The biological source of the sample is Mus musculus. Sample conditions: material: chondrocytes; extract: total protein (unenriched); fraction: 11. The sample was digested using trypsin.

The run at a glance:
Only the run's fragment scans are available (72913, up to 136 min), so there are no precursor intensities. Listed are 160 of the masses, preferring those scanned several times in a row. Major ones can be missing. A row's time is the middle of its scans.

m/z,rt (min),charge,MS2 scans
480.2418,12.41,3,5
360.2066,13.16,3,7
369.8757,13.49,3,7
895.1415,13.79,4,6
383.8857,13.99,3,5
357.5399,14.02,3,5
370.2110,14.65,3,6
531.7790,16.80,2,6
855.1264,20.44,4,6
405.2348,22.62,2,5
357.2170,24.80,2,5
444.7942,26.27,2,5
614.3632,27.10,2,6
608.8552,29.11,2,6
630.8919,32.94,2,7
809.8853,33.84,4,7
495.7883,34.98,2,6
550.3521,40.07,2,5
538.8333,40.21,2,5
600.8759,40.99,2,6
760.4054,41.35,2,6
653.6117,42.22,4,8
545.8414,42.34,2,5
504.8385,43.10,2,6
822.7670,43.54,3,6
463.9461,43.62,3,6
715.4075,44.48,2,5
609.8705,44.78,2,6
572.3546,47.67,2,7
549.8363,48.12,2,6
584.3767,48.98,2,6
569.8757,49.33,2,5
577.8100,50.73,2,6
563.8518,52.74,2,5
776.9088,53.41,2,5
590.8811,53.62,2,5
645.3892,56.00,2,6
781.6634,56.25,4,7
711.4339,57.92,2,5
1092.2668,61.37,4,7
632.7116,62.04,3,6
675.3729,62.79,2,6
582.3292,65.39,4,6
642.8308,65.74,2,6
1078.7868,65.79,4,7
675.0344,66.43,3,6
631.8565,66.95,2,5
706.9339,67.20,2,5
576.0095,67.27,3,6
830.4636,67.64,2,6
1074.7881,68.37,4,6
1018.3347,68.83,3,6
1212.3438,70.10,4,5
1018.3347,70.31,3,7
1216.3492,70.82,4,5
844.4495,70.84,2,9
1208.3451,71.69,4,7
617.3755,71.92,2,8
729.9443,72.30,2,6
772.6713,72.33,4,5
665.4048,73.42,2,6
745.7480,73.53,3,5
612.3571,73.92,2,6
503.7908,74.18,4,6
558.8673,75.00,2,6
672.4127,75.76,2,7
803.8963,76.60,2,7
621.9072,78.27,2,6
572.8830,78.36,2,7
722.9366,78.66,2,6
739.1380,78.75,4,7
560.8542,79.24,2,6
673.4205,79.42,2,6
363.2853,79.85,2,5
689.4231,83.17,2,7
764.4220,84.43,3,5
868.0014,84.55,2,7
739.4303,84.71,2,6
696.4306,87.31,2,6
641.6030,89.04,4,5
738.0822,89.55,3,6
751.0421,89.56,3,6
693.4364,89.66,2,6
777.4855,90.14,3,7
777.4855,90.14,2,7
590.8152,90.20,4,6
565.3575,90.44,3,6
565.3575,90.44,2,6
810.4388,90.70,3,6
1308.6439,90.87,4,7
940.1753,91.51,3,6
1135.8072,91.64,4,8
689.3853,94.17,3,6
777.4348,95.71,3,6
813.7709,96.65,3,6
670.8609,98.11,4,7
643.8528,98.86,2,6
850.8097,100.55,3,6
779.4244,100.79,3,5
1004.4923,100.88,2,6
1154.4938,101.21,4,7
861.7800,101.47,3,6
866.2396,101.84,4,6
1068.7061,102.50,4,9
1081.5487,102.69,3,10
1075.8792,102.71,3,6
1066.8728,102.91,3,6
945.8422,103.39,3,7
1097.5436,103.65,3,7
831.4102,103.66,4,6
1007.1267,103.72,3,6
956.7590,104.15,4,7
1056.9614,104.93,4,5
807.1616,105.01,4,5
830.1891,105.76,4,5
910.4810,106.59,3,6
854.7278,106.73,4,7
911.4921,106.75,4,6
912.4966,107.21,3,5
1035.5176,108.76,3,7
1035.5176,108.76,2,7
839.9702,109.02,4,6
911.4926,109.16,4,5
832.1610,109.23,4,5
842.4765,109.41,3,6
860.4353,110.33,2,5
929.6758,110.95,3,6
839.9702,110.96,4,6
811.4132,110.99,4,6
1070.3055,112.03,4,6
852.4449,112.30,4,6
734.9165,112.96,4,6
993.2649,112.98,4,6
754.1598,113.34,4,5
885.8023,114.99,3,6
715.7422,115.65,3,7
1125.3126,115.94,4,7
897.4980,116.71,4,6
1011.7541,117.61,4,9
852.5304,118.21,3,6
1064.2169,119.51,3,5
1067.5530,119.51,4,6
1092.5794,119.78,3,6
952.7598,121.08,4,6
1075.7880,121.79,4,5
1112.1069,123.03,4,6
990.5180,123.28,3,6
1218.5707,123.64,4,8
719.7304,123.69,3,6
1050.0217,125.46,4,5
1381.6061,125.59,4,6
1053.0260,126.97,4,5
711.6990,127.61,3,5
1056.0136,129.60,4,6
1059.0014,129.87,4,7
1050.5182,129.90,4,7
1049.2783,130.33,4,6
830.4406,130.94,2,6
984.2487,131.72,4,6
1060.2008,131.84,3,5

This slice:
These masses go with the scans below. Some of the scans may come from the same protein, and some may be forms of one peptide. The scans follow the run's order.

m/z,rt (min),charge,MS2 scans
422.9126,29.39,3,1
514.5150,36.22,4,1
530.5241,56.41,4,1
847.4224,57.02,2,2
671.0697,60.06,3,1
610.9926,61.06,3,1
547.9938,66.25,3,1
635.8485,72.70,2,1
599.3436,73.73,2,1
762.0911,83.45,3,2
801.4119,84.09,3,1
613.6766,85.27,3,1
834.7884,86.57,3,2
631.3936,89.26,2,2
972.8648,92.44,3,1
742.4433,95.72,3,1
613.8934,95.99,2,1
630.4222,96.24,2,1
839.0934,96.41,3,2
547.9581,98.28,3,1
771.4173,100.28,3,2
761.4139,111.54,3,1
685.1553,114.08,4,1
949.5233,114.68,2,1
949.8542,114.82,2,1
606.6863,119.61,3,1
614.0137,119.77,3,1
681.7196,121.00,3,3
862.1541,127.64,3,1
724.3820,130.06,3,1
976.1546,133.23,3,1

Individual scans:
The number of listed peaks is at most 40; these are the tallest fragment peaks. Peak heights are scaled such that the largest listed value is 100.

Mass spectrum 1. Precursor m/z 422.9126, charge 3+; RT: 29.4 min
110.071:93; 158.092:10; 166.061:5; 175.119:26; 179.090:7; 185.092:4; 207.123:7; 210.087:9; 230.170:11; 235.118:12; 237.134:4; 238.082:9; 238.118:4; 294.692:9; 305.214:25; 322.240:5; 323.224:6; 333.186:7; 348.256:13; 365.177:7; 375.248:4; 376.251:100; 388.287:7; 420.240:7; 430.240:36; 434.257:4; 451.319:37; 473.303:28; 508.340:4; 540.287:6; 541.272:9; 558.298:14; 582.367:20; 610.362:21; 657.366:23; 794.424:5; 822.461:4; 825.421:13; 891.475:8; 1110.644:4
Top hit: [TMTpro]-APHVQPSAR (prob. 99%)
Peak labels: 110.071 (imm H), 158.092 (y1-NH3+), 175.119 (y1+), 185.092 (int. PS), 207.123 (int. PH-CO), 235.118 (int. PH), 237.134 (int. HV), 305.214 (whole tag), 333.186 (y3+), 348.256 (a1+), 376.251 (b1+), 430.240 (y4+), 473.303 (b2+), 540.287 (y5-H2O+), 541.272 (y5-NH3+), 558.298 (y5+), 582.367 (a3+), 610.362 (b3+), 657.366 (y6+), 794.424 (y7+), 891.475 (y8+)

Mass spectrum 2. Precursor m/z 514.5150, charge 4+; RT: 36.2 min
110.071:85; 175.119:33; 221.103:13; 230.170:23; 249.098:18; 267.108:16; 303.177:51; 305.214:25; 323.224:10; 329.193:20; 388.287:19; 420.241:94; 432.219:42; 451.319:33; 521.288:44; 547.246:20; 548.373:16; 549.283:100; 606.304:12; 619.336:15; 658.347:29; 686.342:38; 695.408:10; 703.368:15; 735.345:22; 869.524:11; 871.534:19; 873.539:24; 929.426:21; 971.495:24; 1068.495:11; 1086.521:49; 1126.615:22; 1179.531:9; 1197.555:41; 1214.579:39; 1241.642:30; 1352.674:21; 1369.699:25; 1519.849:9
Top hit: [TMTpro]-DEHQDFK[TMTpro]DEQR (prob. 99%)
Peak labels: 110.071 (imm H), 175.119 (y1+), 249.098 (int. EH-H2O), 267.108 (int. EH), 303.177 (y2+), 305.214 (whole tag), 420.241 (b1+), 432.219 (y3+), 521.288 (a2+), 547.246 (y4+), 549.283 (b2+), 658.347 (a3+), 686.342 (b3+), 695.408 (int. DFK[TMTpro]), 929.426 (b5+), 1126.615 (y6+), 1241.642 (y7+), 1352.674 (y8-NH3+), 1369.699 (y8+)

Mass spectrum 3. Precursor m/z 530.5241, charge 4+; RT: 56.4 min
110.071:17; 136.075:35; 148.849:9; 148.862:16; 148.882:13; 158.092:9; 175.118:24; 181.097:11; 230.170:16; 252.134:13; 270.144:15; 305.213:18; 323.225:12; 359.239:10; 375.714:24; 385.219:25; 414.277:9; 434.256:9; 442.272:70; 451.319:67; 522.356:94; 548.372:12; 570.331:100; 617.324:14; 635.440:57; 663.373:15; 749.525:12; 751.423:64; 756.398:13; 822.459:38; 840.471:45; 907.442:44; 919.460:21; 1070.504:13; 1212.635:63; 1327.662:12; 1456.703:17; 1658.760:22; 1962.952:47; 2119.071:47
Top hit: [TMTpro]-RSDEDYLYREELAR (prob. 99%)
Peak labels: 136.075 (imm Y), 158.092 (y1-NH3+), 175.118 (y1+), 305.213 (whole tag), 359.239 (y3+), 617.324 (y5+), 663.373 (b3+), 756.398 (y6-NH3+), 907.442 (b5+), 919.460 (y7-NH3+), 1070.504 (b6+), 1212.635 (y9+), 1327.662 (y10+), 1456.703 (y11+), 1658.760 (y13+), 2119.071 (parent+)

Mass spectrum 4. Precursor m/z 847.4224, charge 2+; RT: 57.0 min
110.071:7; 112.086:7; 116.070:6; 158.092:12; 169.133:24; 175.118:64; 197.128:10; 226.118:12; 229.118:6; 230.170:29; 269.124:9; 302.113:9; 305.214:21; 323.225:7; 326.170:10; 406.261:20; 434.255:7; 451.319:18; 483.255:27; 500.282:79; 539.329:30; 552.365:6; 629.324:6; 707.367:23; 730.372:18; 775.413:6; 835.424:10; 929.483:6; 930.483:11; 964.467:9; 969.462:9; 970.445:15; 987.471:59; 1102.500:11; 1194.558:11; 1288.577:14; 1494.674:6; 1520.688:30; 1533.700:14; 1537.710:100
Top hit: [TMTpro]-TWDQETEPVER (prob. 99%)
Peak labels: 112.086 (imm R-NH3), 158.092 (y1-NH3+), 169.133 (int. PV-CO), 175.118 (y1+), 197.128 (int. PV), 229.118 (int. VE), 302.113 (int. WD), 305.214 (whole tag), 326.170 (int. EPV), 406.261 (b1+), 483.255 (y4-NH3+), 500.282 (y4+), 629.324 (y5+), 707.367 (b3+), 730.372 (y6+), 835.424 (b4+), 964.467 (b5+), 969.462 (y8-H2O+), 970.445 (y8-NH3+), 987.471 (y8+), 1102.500 (y9+), 1194.558 (b7+), 1288.577 (y10+)

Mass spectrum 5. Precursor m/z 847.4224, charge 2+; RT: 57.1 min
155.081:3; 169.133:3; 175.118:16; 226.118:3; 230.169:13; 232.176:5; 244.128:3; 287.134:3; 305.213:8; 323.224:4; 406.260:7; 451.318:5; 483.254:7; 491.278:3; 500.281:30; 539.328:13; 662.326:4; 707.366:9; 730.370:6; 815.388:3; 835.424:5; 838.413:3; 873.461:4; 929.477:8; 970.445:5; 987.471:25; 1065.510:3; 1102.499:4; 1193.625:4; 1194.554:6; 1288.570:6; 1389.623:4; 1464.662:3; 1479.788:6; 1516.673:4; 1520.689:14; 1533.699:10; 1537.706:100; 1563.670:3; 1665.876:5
Same precursor as scan 4 and at about the same time. Recurring here: scan 4's b4+, b7+, y1+, y4+, y6+, y8+, y9+ and y10+.
Top hit: [TMTpro]-TWDQETEPVER (prob. 99%)
Peak labels: 175.118 (y1+), 287.134 (y2-NH3+), 305.213 (whole tag), 406.260 (b1+), 483.254 (y4-NH3+), 500.281 (y4+), 707.366 (b3+), 730.370 (y6+), 835.424 (b4+), 838.413 (parent-H2O++), 970.445 (y8-NH3+), 987.471 (y8+), 1065.510 (b6+), 1102.499 (y9+), 1194.554 (b7+), 1288.570 (y10+)

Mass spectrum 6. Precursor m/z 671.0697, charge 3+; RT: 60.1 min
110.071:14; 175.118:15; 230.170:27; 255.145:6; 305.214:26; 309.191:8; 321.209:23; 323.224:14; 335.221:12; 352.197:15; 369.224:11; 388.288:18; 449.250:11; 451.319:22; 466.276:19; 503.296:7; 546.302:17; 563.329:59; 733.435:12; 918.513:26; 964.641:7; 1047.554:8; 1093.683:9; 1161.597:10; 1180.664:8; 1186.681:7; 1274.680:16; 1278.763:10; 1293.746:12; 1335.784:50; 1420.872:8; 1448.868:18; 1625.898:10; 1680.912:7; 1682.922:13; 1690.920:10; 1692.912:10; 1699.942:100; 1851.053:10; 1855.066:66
Top hit: [TMTpro]-K[TMTpro]LNEGQGLPPPPR (prob. 99%)
Peak labels: 175.118 (y1+), 255.145 (y2-NH3+), 305.214 (whole tag), 352.197 (y3-NH3+), 369.224 (y3+), 449.250 (y4-NH3+), 466.276 (y4+), 546.302 (y5-NH3+), 563.329 (y5+), 733.435 (y7+), 918.513 (y9+), 964.641 (b3+), 1047.554 (y10+), 1093.683 (b4+), 1161.597 (y11+), 1274.680 (y12+), 1278.763 (b6+), 1335.784 (b7+), 1420.872 (a8+), 1448.868 (b8+)

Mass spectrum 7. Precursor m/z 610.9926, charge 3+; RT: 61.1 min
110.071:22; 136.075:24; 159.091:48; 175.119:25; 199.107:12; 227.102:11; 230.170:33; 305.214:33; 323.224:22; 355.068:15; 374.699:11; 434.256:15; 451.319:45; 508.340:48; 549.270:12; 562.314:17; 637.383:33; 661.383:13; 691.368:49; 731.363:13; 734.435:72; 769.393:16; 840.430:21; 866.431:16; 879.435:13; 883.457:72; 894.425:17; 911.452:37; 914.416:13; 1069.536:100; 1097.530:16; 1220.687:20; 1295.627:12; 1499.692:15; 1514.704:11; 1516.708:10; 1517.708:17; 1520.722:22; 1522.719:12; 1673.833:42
Top hit: [TMTpro]-RDDGYWPEGK[TMTpro] (prob. 99%)
Peak labels: 136.075 (imm Y), 159.091 (imm W), 199.107 (int. PE-CO), 227.102 (int. PE), 305.214 (whole tag), 374.699 (b4++), 451.319 (y1+), 508.340 (y2+), 549.270 (b6++), 637.383 (y3+), 691.368 (b3+), 731.363 (b4-NH3+), 734.435 (y4+), 883.457 (a5+), 894.425 (b5-NH3+), 911.452 (b5+), 1069.536 (a6+), 1097.530 (b6+)

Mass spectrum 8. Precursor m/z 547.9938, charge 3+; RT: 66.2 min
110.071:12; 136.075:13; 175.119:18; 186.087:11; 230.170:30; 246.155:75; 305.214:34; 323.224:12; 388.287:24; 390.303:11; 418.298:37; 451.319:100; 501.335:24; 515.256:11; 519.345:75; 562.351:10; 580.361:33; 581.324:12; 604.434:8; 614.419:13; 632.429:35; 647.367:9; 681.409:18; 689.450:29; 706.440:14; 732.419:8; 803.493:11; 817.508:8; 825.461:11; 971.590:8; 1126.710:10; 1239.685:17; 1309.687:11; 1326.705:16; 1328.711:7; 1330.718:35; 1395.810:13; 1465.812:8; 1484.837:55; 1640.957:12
Top hit: [TMTpro]-ITIGQGSTEK[TMTpro] (prob. 99%)
Peak labels: 186.087 (int. GQ), 305.214 (whole tag), 390.303 (a1+), 418.298 (b1+), 451.319 (y1+), 501.335 (b2-H2O+), 519.345 (b2+), 562.351 (y2-H2O+), 580.361 (y2+), 604.434 (a3+), 614.419 (b3-H2O+), 632.429 (b3+), 681.409 (y3+), 689.450 (b4+), 817.508 (b5+), 825.461 (y5+)

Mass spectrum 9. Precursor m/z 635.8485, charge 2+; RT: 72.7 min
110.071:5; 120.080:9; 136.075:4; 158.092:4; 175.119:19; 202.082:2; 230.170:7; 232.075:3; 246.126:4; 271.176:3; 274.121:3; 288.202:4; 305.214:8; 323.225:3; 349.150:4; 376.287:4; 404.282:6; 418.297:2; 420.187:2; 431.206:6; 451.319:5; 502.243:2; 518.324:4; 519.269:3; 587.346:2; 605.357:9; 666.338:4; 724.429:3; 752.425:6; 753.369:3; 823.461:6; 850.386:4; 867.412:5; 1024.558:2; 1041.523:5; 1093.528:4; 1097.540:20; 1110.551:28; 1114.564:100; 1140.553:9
Top hit: [TMTpro]-VNSFAC[Carbamidomethyl]LR (prob. 99%)
Peak labels: 120.080 (imm F), 158.092 (y1-NH3+), 175.119 (y1+), 271.176 (y2-NH3+), 288.202 (y2+), 305.214 (whole tag), 349.150 (int. NSF), 376.287 (a1+), 404.282 (b1+), 420.187 (int. NSFA), 431.206 (y3-NH3+), 502.243 (y4-NH3+), 518.324 (b2+), 519.269 (y4+), 587.346 (b3-H2O+), 605.357 (b3+), 666.338 (y5+), 724.429 (a4+), 752.425 (b4+), 753.369 (y6+), 823.461 (b5+), 850.386 (y7-NH3+), 867.412 (y7+)

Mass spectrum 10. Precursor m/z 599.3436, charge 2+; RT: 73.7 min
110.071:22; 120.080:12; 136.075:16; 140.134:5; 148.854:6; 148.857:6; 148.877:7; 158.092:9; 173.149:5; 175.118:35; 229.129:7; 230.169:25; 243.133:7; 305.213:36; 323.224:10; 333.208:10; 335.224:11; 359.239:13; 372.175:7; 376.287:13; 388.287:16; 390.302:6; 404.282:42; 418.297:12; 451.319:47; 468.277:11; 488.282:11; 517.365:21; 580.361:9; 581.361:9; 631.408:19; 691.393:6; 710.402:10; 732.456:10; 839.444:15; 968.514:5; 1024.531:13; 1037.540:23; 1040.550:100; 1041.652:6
Top hit: [TMTpro]-YIEELAR (prob. 99%)
Peak labels: 136.075 (imm Y), 158.092 (y1-NH3+), 175.118 (y1+), 229.129 (y2-NH3+), 305.213 (whole tag), 359.239 (y3+), 372.175 (int. IEE), 468.277 (b1+), 488.282 (y4+), 581.361 (b2+), 710.402 (b3+), 839.444 (b4+)

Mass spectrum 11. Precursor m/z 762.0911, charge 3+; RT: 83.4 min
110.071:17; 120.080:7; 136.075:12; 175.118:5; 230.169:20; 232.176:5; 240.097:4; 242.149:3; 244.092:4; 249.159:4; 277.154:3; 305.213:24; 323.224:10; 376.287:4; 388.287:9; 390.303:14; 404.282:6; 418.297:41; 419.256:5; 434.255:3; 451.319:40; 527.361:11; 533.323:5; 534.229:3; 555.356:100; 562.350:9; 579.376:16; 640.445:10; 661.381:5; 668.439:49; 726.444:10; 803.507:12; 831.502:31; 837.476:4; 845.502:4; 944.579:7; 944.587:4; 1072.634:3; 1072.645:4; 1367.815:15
Top hit: [TMTpro]-IHLYIQQDDQFQK[TMTpro] (prob. 99%)
Peak labels: 110.071 (imm H), 120.080 (imm F), 136.075 (imm Y), 242.149 (int. IQ), 244.092 (int. QD), 249.159 (int. LY-CO), 277.154 (int. LY), 305.213 (whole tag), 390.303 (a1+), 418.297 (b1+), 451.319 (y1+), 527.361 (a2+), 555.356 (b2+), 562.350 (y2-NH3+), 579.376 (y2+), 640.445 (a3+), 668.439 (b3+), 726.444 (y3+), 803.507 (a4+), 831.502 (b4+), 837.476 (y4-NH3+), 944.587 (b5+), 1072.645 (b6+)

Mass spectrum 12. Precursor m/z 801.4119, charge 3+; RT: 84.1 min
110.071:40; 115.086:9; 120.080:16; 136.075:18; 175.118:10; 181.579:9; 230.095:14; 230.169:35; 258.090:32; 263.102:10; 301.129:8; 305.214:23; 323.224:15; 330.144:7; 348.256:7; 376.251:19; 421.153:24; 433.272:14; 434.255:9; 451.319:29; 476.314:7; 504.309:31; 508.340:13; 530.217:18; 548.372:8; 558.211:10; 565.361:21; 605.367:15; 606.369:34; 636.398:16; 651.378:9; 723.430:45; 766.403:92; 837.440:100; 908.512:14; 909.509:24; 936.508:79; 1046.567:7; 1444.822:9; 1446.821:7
Top hit: [TMTpro]-AGAFDAVPC[Carbamidomethyl]YHWSAGGK[TMTpro] (prob. 99%)
Peak labels: 110.071 (imm H), 120.080 (imm F), 136.075 (imm Y), 230.095 (int. PC[Carbamidomethyl]-CO), 258.090 (int. PC[Carbamidomethyl]), 263.102 (int. FD), 301.129 (int. YH), 305.214 (whole tag), 348.256 (a1+), 376.251 (b1+), 421.153 (int. PC[Carbamidomethyl]Y), 433.272 (b2+), 451.319 (y1+), 476.314 (a3+), 504.309 (b3+), 508.340 (y2+), 558.211 (int. PC[Carbamidomethyl]YH), 565.361 (y3+), 636.398 (y4+), 651.378 (b4+), 723.430 (y5+), 766.403 (b5+), 837.440 (b6+), 908.512 (a7+), 909.509 (y6+), 936.508 (b7+), 1046.567 (y7+)

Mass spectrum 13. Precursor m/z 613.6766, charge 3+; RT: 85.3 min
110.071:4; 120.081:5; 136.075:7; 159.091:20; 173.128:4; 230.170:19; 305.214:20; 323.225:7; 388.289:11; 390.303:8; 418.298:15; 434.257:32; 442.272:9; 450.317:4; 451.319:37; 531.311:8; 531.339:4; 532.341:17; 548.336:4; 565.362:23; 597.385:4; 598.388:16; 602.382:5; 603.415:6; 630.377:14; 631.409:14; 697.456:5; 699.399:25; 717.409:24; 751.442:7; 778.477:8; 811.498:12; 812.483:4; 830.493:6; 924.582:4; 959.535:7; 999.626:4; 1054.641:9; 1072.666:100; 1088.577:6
Top hit: [TMTpro]-EPVSLEEWNK[TMTpro] (prob. 99%)
Peak labels: 159.091 (imm W), 305.214 (whole tag), 434.257 (b1+), 451.319 (y1+), 531.311 (b2+), 548.336 (y2-NH3+), 565.362 (y2+), 602.382 (a3+), 630.377 (b3+), 699.399 (b4-H2O+), 717.409 (b4+), 751.442 (y3+), 812.483 (b5-H2O+), 830.493 (b5+), 959.535 (b6+), 1088.577 (b7+)

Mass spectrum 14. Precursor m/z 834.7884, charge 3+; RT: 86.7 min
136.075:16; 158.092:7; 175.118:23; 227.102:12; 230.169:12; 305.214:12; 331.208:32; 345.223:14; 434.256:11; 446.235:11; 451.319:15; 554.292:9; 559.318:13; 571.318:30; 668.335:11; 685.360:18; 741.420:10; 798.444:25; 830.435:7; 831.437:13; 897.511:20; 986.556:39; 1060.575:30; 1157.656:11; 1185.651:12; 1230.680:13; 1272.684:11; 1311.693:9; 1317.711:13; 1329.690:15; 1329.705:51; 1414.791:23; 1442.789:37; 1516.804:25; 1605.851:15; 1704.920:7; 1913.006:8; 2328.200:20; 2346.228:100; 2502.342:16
Top hit: [TMTpro]-ERPALDAQSGIYVINPELGR (prob. 90%)
Peak labels: 136.075 (imm Y), 158.092 (y1-NH3+), 175.118 (y1+), 227.102 (int. PE), 305.214 (whole tag), 345.223 (y3+), 434.256 (b1+), 554.292 (y5-NH3+), 571.318 (y5+), 668.335 (y6-NH3+), 685.360 (y6+), 741.420 (b4-NH3+), 798.444 (y7+), 897.511 (y8+), 986.556 (b6+), 1060.575 (y9+), 1157.656 (a8+), 1185.651 (b8+), 1230.680 (y11+), 1272.684 (b9+), 1311.693 (b10-H2O+), 1317.711 (y12+), 1329.705 (b10+), 1414.791 (a11+), 1442.789 (b11+), 1516.804 (y14+), 1605.851 (b12+), 1704.920 (b13+), 1913.006 (y18+), 2502.342 (parent+)

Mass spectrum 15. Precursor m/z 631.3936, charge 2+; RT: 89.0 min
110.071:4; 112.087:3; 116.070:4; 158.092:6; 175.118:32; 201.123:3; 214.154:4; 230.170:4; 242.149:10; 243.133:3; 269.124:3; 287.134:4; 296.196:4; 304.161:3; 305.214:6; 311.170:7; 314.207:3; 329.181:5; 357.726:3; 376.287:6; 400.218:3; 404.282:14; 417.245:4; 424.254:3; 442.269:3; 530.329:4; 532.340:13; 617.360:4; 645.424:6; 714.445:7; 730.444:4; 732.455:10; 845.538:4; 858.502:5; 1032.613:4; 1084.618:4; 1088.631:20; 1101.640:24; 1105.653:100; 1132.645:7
Top hit: [TMTpro]-VQLSLLER (prob. 99%)
Peak labels: 112.087 (imm R-NH3), 158.092 (y1-NH3+), 175.118 (y1+), 287.134 (y2-NH3+), 296.196 (int. LSL-H2O), 304.161 (y2+), 305.214 (whole tag), 311.170 (int. QLS-H2O), 314.207 (int. LSL), 329.181 (int. QLS), 376.287 (a1+), 400.218 (y3-NH3+), 404.282 (b1+), 417.245 (y3+), 530.329 (y4+), 532.340 (b2+), 617.360 (y5+), 645.424 (b3+), 714.445 (b4-H2O+), 730.444 (y6+), 732.455 (b4+), 845.538 (b5+), 858.502 (y7+)

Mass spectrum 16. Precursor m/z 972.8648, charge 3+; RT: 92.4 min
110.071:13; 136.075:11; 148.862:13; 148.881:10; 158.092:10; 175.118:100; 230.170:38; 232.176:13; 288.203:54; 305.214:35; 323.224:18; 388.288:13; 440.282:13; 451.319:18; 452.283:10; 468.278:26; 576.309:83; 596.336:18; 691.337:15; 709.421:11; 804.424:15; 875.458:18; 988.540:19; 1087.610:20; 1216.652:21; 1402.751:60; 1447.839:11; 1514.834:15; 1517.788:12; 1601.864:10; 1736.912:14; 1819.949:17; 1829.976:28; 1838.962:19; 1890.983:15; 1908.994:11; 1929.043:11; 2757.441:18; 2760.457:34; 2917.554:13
Top hit: [TMTpro]-YQLEK[TMTpro]EDSVEVLAIDNTSVR (prob. 99%)
Peak labels: 136.075 (imm Y), 158.092 (y1-NH3+), 175.118 (y1+), 305.214 (whole tag), 440.282 (a1+), 468.278 (b1+), 576.309 (y5+), 596.336 (b2+), 691.337 (y6+), 709.421 (b3+), 804.424 (y7+), 875.458 (y8+), 988.540 (y9+), 1087.610 (y10+), 1216.652 (y11+), 1402.751 (y13+), 1514.834 (b7+), 1517.788 (y14+), 1601.864 (b8+), 1829.976 (b10+), 1929.043 (b11+)

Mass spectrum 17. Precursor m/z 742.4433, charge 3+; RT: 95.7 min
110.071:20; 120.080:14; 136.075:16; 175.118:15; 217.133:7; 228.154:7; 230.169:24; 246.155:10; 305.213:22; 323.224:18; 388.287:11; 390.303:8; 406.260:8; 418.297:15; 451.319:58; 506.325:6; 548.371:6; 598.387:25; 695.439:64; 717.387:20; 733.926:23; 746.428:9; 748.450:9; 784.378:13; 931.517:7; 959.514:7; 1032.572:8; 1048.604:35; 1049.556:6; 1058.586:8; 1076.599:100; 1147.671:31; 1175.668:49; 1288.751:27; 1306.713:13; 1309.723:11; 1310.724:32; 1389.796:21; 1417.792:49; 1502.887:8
Top hit: [TMTpro]-RVAESTQVLELPFK[TMTpro] (prob. 99%)
Peak labels: 120.080 (imm F), 305.213 (whole tag), 451.319 (y1+), 598.387 (y2+), 695.439 (y3+), 931.517 (b6-NH3+), 1048.604 (a7+), 1058.586 (b7-H2O+), 1076.599 (b7+), 1147.671 (a8+), 1175.668 (b8+), 1288.751 (b9+), 1389.796 (a10+), 1417.792 (b10+)

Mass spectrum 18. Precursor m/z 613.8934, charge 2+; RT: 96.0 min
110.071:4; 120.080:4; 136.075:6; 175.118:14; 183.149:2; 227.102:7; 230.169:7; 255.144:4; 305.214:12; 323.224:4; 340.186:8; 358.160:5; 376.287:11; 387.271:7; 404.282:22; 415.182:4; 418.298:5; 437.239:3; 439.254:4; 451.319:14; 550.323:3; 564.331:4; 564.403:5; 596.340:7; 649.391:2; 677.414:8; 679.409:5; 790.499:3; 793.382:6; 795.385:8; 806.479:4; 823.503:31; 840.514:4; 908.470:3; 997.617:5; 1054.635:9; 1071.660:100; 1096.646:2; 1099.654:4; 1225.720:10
Top hit: [TMTpro]-VPLPELVR (prob. 85%)
Peak labels: 175.118 (y1+), 305.214 (whole tag), 340.186 (int. LPE), 376.287 (a1+), 387.271 (y3+), 404.282 (b1+), 437.239 (int. PLPE), 439.254 (int. PELV), 550.323 (int. PLPEL), 596.340 (y5-NH3+), 649.391 (int. PLPELV), 806.479 (y7-NH3+), 823.503 (y7+), 840.514 (b5+)

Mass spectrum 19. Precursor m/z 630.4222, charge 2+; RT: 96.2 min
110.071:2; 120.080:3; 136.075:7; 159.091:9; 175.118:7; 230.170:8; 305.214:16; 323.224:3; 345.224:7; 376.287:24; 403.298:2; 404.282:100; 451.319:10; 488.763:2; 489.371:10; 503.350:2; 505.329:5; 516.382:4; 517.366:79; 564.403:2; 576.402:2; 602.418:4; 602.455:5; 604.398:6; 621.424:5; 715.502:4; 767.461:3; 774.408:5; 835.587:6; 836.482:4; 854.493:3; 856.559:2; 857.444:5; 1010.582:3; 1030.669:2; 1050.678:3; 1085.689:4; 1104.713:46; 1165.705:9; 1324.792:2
Top hit: [TMTpro]-VVVLVATVR (prob. 98%)
Peak labels: 175.118 (y1+), 305.214 (whole tag), 376.287 (a1+), 404.282 (b1+), 503.350 (b2+), 602.418 (b3+), 715.502 (b4+), 856.559 (y8+)

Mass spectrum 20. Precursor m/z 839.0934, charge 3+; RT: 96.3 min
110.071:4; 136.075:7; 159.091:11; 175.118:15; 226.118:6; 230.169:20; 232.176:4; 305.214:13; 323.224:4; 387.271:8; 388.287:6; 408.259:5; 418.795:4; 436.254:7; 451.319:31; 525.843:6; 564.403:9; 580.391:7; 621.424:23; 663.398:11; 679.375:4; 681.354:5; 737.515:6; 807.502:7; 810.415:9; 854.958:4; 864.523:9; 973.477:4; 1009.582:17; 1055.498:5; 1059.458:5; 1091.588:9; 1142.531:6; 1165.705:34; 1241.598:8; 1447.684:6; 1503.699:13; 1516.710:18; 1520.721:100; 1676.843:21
Top hit: [TMTpro]-GSMTMSC[Carbamidomethyl]PWATPQLPDK[TMTpro] (prob. 90%)
Peak labels: 159.091 (imm W), 305.214 (whole tag), 451.319 (y1+), 663.398 (y3+), 681.354 (b4+), 1059.458 (b7+)

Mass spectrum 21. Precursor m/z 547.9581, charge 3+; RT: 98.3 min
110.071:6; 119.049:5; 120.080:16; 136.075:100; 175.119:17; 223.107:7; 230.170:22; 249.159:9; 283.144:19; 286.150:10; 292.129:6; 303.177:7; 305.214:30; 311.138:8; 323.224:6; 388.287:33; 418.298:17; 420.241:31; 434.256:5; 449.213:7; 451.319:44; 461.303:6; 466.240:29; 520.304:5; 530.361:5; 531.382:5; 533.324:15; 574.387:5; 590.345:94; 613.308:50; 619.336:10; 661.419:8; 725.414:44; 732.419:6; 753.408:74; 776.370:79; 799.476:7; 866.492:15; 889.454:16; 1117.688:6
Top hit: [TMTpro]-DLGYIYFYQR (prob. 99%)
Peak labels: 120.080 (imm F), 136.075 (imm Y), 175.119 (y1+), 283.144 (int. YF-CO), 286.150 (y2-NH3+), 292.129 (int. YQ), 303.177 (y2+), 305.214 (whole tag), 311.138 (int. YF), 420.241 (b1+), 449.213 (y3-NH3+), 466.240 (y3+), 533.324 (b2+), 590.345 (b3+), 613.308 (y4+), 725.414 (a4+), 753.408 (b4+), 776.370 (y5+), 866.492 (b5+), 889.454 (y6+)

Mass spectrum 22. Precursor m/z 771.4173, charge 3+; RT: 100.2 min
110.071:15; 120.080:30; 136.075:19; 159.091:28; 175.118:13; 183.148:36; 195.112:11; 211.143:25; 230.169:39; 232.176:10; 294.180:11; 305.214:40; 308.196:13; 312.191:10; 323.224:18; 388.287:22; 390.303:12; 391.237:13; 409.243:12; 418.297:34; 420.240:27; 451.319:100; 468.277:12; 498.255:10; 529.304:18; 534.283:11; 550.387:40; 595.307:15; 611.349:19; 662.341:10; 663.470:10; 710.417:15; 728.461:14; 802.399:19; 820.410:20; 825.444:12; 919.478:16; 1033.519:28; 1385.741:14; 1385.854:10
Top hit: [TMTpro]-N[Deamidated]NQGTVNWSVEDIVK[TMTpro] (prob. 95%)
Peak labels: 159.091 (imm W), 305.214 (whole tag), 420.240 (b1+), 451.319 (y1+), 534.283 (b2+), 550.387 (y2+), 662.341 (b3+), 663.470 (y3+), 802.399 (b5-H2O+), 820.410 (b5+), 919.478 (b6+), 1033.519 (b7+)

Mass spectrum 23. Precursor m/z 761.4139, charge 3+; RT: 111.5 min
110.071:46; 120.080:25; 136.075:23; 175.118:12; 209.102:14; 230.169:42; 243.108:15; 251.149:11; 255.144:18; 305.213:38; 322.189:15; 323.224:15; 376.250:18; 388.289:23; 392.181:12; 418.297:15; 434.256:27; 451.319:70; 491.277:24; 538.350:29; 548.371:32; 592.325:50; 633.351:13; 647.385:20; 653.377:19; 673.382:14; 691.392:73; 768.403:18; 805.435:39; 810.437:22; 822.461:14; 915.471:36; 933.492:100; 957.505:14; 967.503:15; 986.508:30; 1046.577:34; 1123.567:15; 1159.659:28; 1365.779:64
Top hit: [TMTpro]-ADTVNQILHAFDDSK[TMTpro] (prob. 99%)
Peak labels: 110.071 (imm H), 120.080 (imm F), 209.102 (int. HA), 243.108 (int. NQ), 251.149 (int. LH), 305.213 (whole tag), 322.189 (int. LHA), 376.250 (b1+), 451.319 (y1+), 491.277 (b2+), 538.350 (y2+), 592.325 (b3+), 653.377 (y3+), 673.382 (b4-H2O+), 691.392 (b4+), 768.403 (y4+), 805.435 (b5+), 915.471 (y5+), 933.492 (b6+), 986.508 (y6+), 1046.577 (b7+), 1123.567 (y7+), 1159.659 (b8+)

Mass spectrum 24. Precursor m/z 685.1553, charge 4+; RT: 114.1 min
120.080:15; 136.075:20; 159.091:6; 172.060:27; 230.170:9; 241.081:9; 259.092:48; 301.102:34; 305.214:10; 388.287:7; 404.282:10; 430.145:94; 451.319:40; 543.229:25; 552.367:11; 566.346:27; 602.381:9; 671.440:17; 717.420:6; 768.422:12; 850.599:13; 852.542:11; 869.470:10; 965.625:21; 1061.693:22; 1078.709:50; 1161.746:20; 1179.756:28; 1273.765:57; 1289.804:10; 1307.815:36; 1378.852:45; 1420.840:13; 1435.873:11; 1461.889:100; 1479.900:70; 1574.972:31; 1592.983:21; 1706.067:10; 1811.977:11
Top hit: [TMTpro]-K[TMTpro]DLITQATLLYTMADK[TMTpro] (prob. 99%)
Peak labels: 136.075 (imm Y), 305.214 (whole tag), 451.319 (y1+), 566.346 (y2+), 768.422 (y4+), 852.542 (b2+), 869.470 (y5+), 965.625 (b3+), 1078.709 (b4+), 1161.746 (b5-H2O+), 1179.756 (b5+), 1289.804 (b6-H2O+), 1307.815 (b6+), 1378.852 (b7+), 1461.889 (b8-H2O+), 1479.900 (b8+), 1574.972 (b9-H2O+), 1592.983 (b9+), 1706.067 (b10+)

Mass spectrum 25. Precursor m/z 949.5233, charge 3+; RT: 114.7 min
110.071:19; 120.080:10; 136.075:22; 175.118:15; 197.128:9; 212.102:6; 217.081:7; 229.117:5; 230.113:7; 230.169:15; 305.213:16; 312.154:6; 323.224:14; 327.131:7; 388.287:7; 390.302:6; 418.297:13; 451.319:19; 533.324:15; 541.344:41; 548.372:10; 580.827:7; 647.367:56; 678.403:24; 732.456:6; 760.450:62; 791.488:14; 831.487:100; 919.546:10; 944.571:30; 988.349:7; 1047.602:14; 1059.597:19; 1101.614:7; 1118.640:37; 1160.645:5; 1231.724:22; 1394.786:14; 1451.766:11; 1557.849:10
Top hit: [TMTpro]-LDNLAIDTQYYLAQQIHPVVAR as its M+1 isotope (prob. 99%)
Peak labels: 110.071 (imm H), 136.075 (imm Y), 175.118 (y1+), 197.128 (int. PV), 212.102 (int. TQ-H2O), 217.081 (int. DT), 229.117 (int. ID), 230.113 (int. TQ), 305.213 (whole tag), 327.131 (int. YY), 390.302 (a1+), 418.297 (b1+), 533.324 (b2+), 541.344 (y5+), 647.367 (b3+), 678.403 (y6+), 732.456 (a4+), 760.450 (b4+), 791.488 (y7+), 831.487 (b5+), 919.546 (y8+), 944.571 (b6+), 1047.602 (y9+), 1059.597 (b7+), 1101.614 (y10-NH3+), 1118.640 (y10+), 1160.645 (b8+), 1231.724 (y11+), 1394.786 (y12+), 1451.766 (b10+), 1557.849 (y13+)

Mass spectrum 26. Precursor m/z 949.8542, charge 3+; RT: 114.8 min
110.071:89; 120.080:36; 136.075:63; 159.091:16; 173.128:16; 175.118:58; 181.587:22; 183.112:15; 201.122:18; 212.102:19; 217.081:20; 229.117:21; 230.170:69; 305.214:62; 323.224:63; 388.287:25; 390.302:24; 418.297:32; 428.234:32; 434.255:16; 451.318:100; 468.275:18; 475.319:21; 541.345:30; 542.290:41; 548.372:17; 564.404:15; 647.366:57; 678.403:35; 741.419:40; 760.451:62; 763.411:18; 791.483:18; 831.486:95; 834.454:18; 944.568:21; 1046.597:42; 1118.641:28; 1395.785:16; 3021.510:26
Top hit: [TMTpro]-LDNLAIDTQYYLAQQIHPVVAR as its M+2 isotope (prob. 60%); [TMTpro]-LDNLAIDTQ[Deamidated]YYLAQQIHPVVAR as its M+1 isotope (prob. 20%)
Peak labels (first sequence): 110.071 (imm H), 136.075 (imm Y), 175.118 (y1+), 201.122 (int. ID-CO), 217.081 (int. DT), 229.117 (int. ID), 305.214 (whole tag), 390.302 (a1+), 418.297 (b1+), 541.345 (y5+), 647.366 (b3+), 678.403 (y6+), 760.451 (b4+), 791.483 (y7+), 831.486 (b5+), 944.568 (b6+), 1118.641 (y10+)

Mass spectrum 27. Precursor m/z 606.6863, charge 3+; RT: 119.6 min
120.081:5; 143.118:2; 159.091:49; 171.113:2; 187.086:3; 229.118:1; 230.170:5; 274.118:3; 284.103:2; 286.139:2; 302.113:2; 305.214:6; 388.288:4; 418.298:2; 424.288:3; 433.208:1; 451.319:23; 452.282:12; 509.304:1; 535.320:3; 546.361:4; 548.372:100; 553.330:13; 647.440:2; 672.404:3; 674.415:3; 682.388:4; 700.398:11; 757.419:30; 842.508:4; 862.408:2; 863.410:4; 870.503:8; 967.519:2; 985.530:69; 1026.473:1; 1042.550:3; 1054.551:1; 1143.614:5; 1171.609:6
Top hit: [TMTpro]-FTFGLDWVPK[TMTpro] (prob. 99%)
Peak labels: 120.081 (imm F), 143.118 (int. GL-CO), 159.091 (imm W), 171.113 (int. GL), 229.118 (int. LD), 274.118 (int. DW-CO), 286.139 (int. GLD), 302.113 (int. DW), 305.214 (whole tag), 424.288 (a1+), 433.208 (int. FGLD), 451.319 (y1+), 452.282 (b1+), 535.320 (b2-H2O+), 548.372 (y2+), 553.330 (b2+), 647.440 (y3+), 672.404 (a3+), 682.388 (b3-H2O+), 700.398 (b3+), 757.419 (b4+), 842.508 (a5+), 870.503 (b5+), 967.519 (b6-H2O+), 985.530 (b6+), 1143.614 (a7+), 1171.609 (b7+)

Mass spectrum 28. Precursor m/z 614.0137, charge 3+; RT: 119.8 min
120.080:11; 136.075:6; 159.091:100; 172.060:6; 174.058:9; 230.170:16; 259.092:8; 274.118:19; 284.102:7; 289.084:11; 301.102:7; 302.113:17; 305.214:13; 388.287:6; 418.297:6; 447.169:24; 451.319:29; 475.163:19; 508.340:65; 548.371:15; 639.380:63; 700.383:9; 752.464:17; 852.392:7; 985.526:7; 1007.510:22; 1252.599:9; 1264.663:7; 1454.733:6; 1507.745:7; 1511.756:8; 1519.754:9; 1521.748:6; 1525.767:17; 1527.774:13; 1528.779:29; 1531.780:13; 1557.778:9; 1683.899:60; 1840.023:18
Top hit: [TMTpro]-FTFGLDWVPK[TMTpro] with a sodium ion in place of a proton (+21.982 Da); the site is not settled (prob. 40%)
Peak labels: 120.080 (imm F), 159.091 (imm W), 305.214 (whole tag), 451.319 (y1+), 548.371 (y2+), 1007.510 (b6+), 1840.023 (parent+)

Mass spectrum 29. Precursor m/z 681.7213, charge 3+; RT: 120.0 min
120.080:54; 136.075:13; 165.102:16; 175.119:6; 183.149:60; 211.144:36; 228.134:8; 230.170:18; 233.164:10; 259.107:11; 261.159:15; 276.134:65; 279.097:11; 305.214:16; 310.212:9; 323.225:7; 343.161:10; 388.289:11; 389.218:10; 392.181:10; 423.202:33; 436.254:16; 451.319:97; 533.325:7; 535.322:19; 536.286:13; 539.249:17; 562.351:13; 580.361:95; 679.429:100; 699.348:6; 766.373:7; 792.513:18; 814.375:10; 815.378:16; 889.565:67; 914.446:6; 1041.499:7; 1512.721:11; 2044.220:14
Top hit: FQFLYDVQLPIVEK[TMTpro] (prob. 99%)
Peak labels: 120.080 (imm F), 136.075 (imm Y), 183.149 (int. LP-CO), 211.144 (int. LP), 228.134 (int. VQ), 233.164 (int. FL-CO), 259.107 (b2-NH3+), 261.159 (int. FL), 276.134 (b2+), 279.097 (int. YD), 305.214 (whole tag), 310.212 (int. PIV), 343.161 (int. DVQ), 389.218 (int. QFL), 392.181 (int. LYD), 423.202 (b3+), 451.319 (y1+), 536.286 (b4+), 539.249 (int. FLYD), 562.351 (y2-H2O+), 580.361 (y2+), 679.429 (y3+), 699.348 (b5+), 792.513 (y4+), 814.375 (b6+), 889.565 (y5+), 1041.499 (b8+)

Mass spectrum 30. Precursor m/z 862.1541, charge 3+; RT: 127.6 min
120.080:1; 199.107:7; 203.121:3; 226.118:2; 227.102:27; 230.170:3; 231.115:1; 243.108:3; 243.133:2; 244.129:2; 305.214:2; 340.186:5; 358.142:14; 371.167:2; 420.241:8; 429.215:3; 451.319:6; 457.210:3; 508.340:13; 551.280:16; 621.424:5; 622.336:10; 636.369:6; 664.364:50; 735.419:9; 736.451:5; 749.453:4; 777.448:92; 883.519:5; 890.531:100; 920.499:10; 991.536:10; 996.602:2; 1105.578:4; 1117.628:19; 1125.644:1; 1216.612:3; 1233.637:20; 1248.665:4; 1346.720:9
Top hit: [TMTpro]-TSEIQGANQLLELFDLGK[TMTpro] (prob. 99%)
Peak labels: 120.080 (imm F), 243.108 (int. GAN), 305.214 (whole tag), 371.167 (int. QGAN), 451.319 (y1+), 508.340 (y2+), 621.424 (y3+), 622.336 (b3+), 735.419 (b4+), 736.451 (y4+), 883.519 (y5+), 920.499 (b6+), 991.536 (b7+), 996.602 (y6+), 1105.578 (b8+), 1125.644 (y7+), 1216.612 (b9-NH3+), 1233.637 (b9+), 1346.720 (b10+)

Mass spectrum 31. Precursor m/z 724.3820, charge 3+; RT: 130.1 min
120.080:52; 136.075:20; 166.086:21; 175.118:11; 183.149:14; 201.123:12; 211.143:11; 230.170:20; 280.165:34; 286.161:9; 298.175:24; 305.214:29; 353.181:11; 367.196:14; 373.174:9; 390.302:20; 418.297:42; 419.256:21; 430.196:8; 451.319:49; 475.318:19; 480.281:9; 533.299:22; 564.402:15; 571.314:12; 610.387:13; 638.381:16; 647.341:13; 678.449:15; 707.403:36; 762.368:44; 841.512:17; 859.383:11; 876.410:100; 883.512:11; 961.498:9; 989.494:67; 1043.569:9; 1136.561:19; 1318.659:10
Top hit: [TMTpro]-NNNDNIFLSPLSISTAF (prob. 99%)
Peak labels: 120.080 (imm F), 166.086 (y1+), 183.149 (int. PL-CO), 201.123 (int. LS), 211.143 (int. PL), 280.165 (int. LSP-H2O), 298.175 (int. LSP), 305.214 (whole tag), 419.256 (b1+), 533.299 (b2+), 647.341 (b3+), 762.368 (b4+), 859.383 (b5-NH3+), 876.410 (b5+), 961.498 (a6+), 989.494 (b6+), 1136.561 (b7+), 1318.659 (b9-H2O+)

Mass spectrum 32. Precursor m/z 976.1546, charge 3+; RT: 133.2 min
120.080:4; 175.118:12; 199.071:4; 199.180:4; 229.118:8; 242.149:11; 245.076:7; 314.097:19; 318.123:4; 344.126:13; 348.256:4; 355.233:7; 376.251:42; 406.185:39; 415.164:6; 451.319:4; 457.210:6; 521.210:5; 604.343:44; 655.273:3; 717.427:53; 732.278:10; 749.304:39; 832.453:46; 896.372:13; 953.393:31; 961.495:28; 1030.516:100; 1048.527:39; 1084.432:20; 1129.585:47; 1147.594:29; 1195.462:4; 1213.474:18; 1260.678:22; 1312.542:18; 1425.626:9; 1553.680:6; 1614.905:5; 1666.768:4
Top hit: [TMTpro]-APMLDESVIIQLVEMGFPMDAC[Carbamidomethyl]R (prob. 99%)
Peak labels: 120.080 (imm F), 175.118 (y1+), 229.118 (int. LD), 242.149 (int. IQ), 245.076 (int. DE), 318.123 (y2-NH3+), 344.126 (int. PMD), 348.256 (a1+), 355.233 (int. IIQ), 376.251 (b1+), 406.185 (y3+), 415.164 (int. PMDA), 457.210 (int. PMLD), 521.210 (y4+), 604.343 (b3+), 717.427 (b4+), 732.278 (y6-NH3+), 749.304 (y6+), 832.453 (b5+), 896.372 (y7+), 953.393 (y8+), 961.495 (b6+), 1030.516 (b7-H2O+), 1048.527 (b7+), 1084.432 (y9+), 1129.585 (b8-H2O+), 1147.594 (b8+), 1195.462 (y10-H2O+), 1213.474 (y10+), 1260.678 (b9+), 1312.542 (y11+), 1425.626 (y12+), 1553.680 (y13+), 1614.905 (b12+), 1666.768 (y14+)

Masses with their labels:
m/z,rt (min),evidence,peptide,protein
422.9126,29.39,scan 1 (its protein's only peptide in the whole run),[TMTpro]-APHVQPSAR,Fam8a1 (rests on one peptide)
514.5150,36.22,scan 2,[TMTpro]-DEHQDFK[TMTpro]DEQR,Mrps33
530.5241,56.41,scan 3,[TMTpro]-RSDEDYLYREELAR,Por
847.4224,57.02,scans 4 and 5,[TMTpro]-TWDQETEPVER,Pola1
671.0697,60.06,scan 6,[TMTpro]-K[TMTpro]LNEGQGLPPPPR,Safb2
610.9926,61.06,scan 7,[TMTpro]-RDDGYWPEGK[TMTpro],Safb2
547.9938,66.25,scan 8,[TMTpro]-ITIGQGSTEK[TMTpro],Mthfd1l
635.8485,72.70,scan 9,[TMTpro]-VNSFAC[Carbamidomethyl]LR,Mthfd1l
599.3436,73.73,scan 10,[TMTpro]-YIEELAR,Mfap3 (or a close relative)
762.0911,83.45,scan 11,[TMTpro]-IHLYIQQDDQFQK[TMTpro],Elp2
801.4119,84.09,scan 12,[TMTpro]-AGAFDAVPC[Carbamidomethyl]YHWSAGGK[TMTpro],Mthfd1l
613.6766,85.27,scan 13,[TMTpro]-EPVSLEEWNK[TMTpro],Tbc1d15
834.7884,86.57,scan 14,[TMTpro]-ERPALDAQSGIYVINPELGR,Mfap3
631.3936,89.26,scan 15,[TMTpro]-VQLSLLER,Mthfd1l
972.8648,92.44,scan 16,[TMTpro]-YQLEK[TMTpro]EDSVEVLAIDNTSVR,Mmut
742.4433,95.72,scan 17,[TMTpro]-RVAESTQVLELPFK[TMTpro],"SERPINC1 of Bos taurus, a contaminant"
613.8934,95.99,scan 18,[TMTpro]-VPLPELVR,Usp5
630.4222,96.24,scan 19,[TMTpro]-VVVLVATVR,Mthfd1l (or a close relative)
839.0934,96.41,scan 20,[TMTpro]-GSMTMSC[Carbamidomethyl]PWATPQLPDK[TMTpro],Mthfd1l
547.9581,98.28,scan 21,[TMTpro]-DLGYIYFYQR,Usp5
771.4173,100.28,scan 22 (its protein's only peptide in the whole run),[TMTpro]-N[Deamidated]NQGTVNWSVEDIVK[TMTpro],Kpna2 (rests on one peptide)
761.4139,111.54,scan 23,[TMTpro]-ADTVNQILHAFDDSK[TMTpro],Safb2
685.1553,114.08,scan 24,[TMTpro]-K[TMTpro]DLITQATLLYTMADK[TMTpro],Ctr9
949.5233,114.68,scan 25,[TMTpro]-LDNLAIDTQYYLAQQIHPVVAR as its M+1 isotope,Pola1
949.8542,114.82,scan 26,[TMTpro]-LDNLAIDTQYYLAQQIHPVVAR as its M+2 isotope (uncertain),"Pola1, if the peptide is right"
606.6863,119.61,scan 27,[TMTpro]-FTFGLDWVPK[TMTpro],Usp5
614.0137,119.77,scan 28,[TMTpro]-FTFGLDWVPK[TMTpro] with a sodium ion in place of a proton (+21.982 Da) (unlocalised) (only a guess),"Usp5, if the peptide is right"
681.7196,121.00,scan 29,FQFLYDVQLPIVEK[TMTpro],Mthfd1l
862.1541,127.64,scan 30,[TMTpro]-TSEIQGANQLLELFDLGK[TMTpro],Mdp1
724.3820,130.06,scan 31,[TMTpro]-NNNDNIFLSPLSISTAF,"SERPINC1 of Bos taurus, a contaminant"
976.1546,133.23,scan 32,[TMTpro]-APMLDESVIIQLVEMGFPMDAC[Carbamidomethyl]R,a variant or close relative of Usp5

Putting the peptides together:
- Scans 4, 5 and 25: 2 peptides of DNA polymerase alpha catalytic subunit (Pola1, P33609). These scans cover residues 278-288 and 1205-1226 of its 1465 residues. Scan 26 may belong here too.
- Scans 6, 7 and 23: 3 peptides of Scaffold attachment factor B2 (Safb2, Q80YR5). These scans cover residues 144-158, 780-789 and 871-883 of its 991 residues.
- Scans 8, 9, 12, 15, 19, 20 and 29: 7 peptides of Monofunctional C1-tetrahydrofolate synthase, mitochondrial (Mthfd1l, Q3V3R1). These scans cover residues 243-259, 397-404, 445-452, 586-595, 736-744, 819-835 and 854-867 of its 977 residues. 1 of the peptides could also come from a close relative.
- Scans 10 and 14: 2 peptides of Microfibril-associated glycoprotein 3 (Mfap3, Q922T2). These scans cover residues 224-230 and 266-285 of its 349 residues. 1 of the peptides could also come from a close relative.
- Scans 17 and 31: 2 peptides of Antithrombin-III (SERPINC1, P41361, Bos taurus), a common contaminant. These scans cover residues 104-120 and 295-308 of its 465 residues.
- Scans 18, 21, 27 and 32: 4 peptides of Ubiquitin carboxyl-terminal hydrolase 5 (Usp5, P56399) or of its close relatives. Scan 28 may belong here too.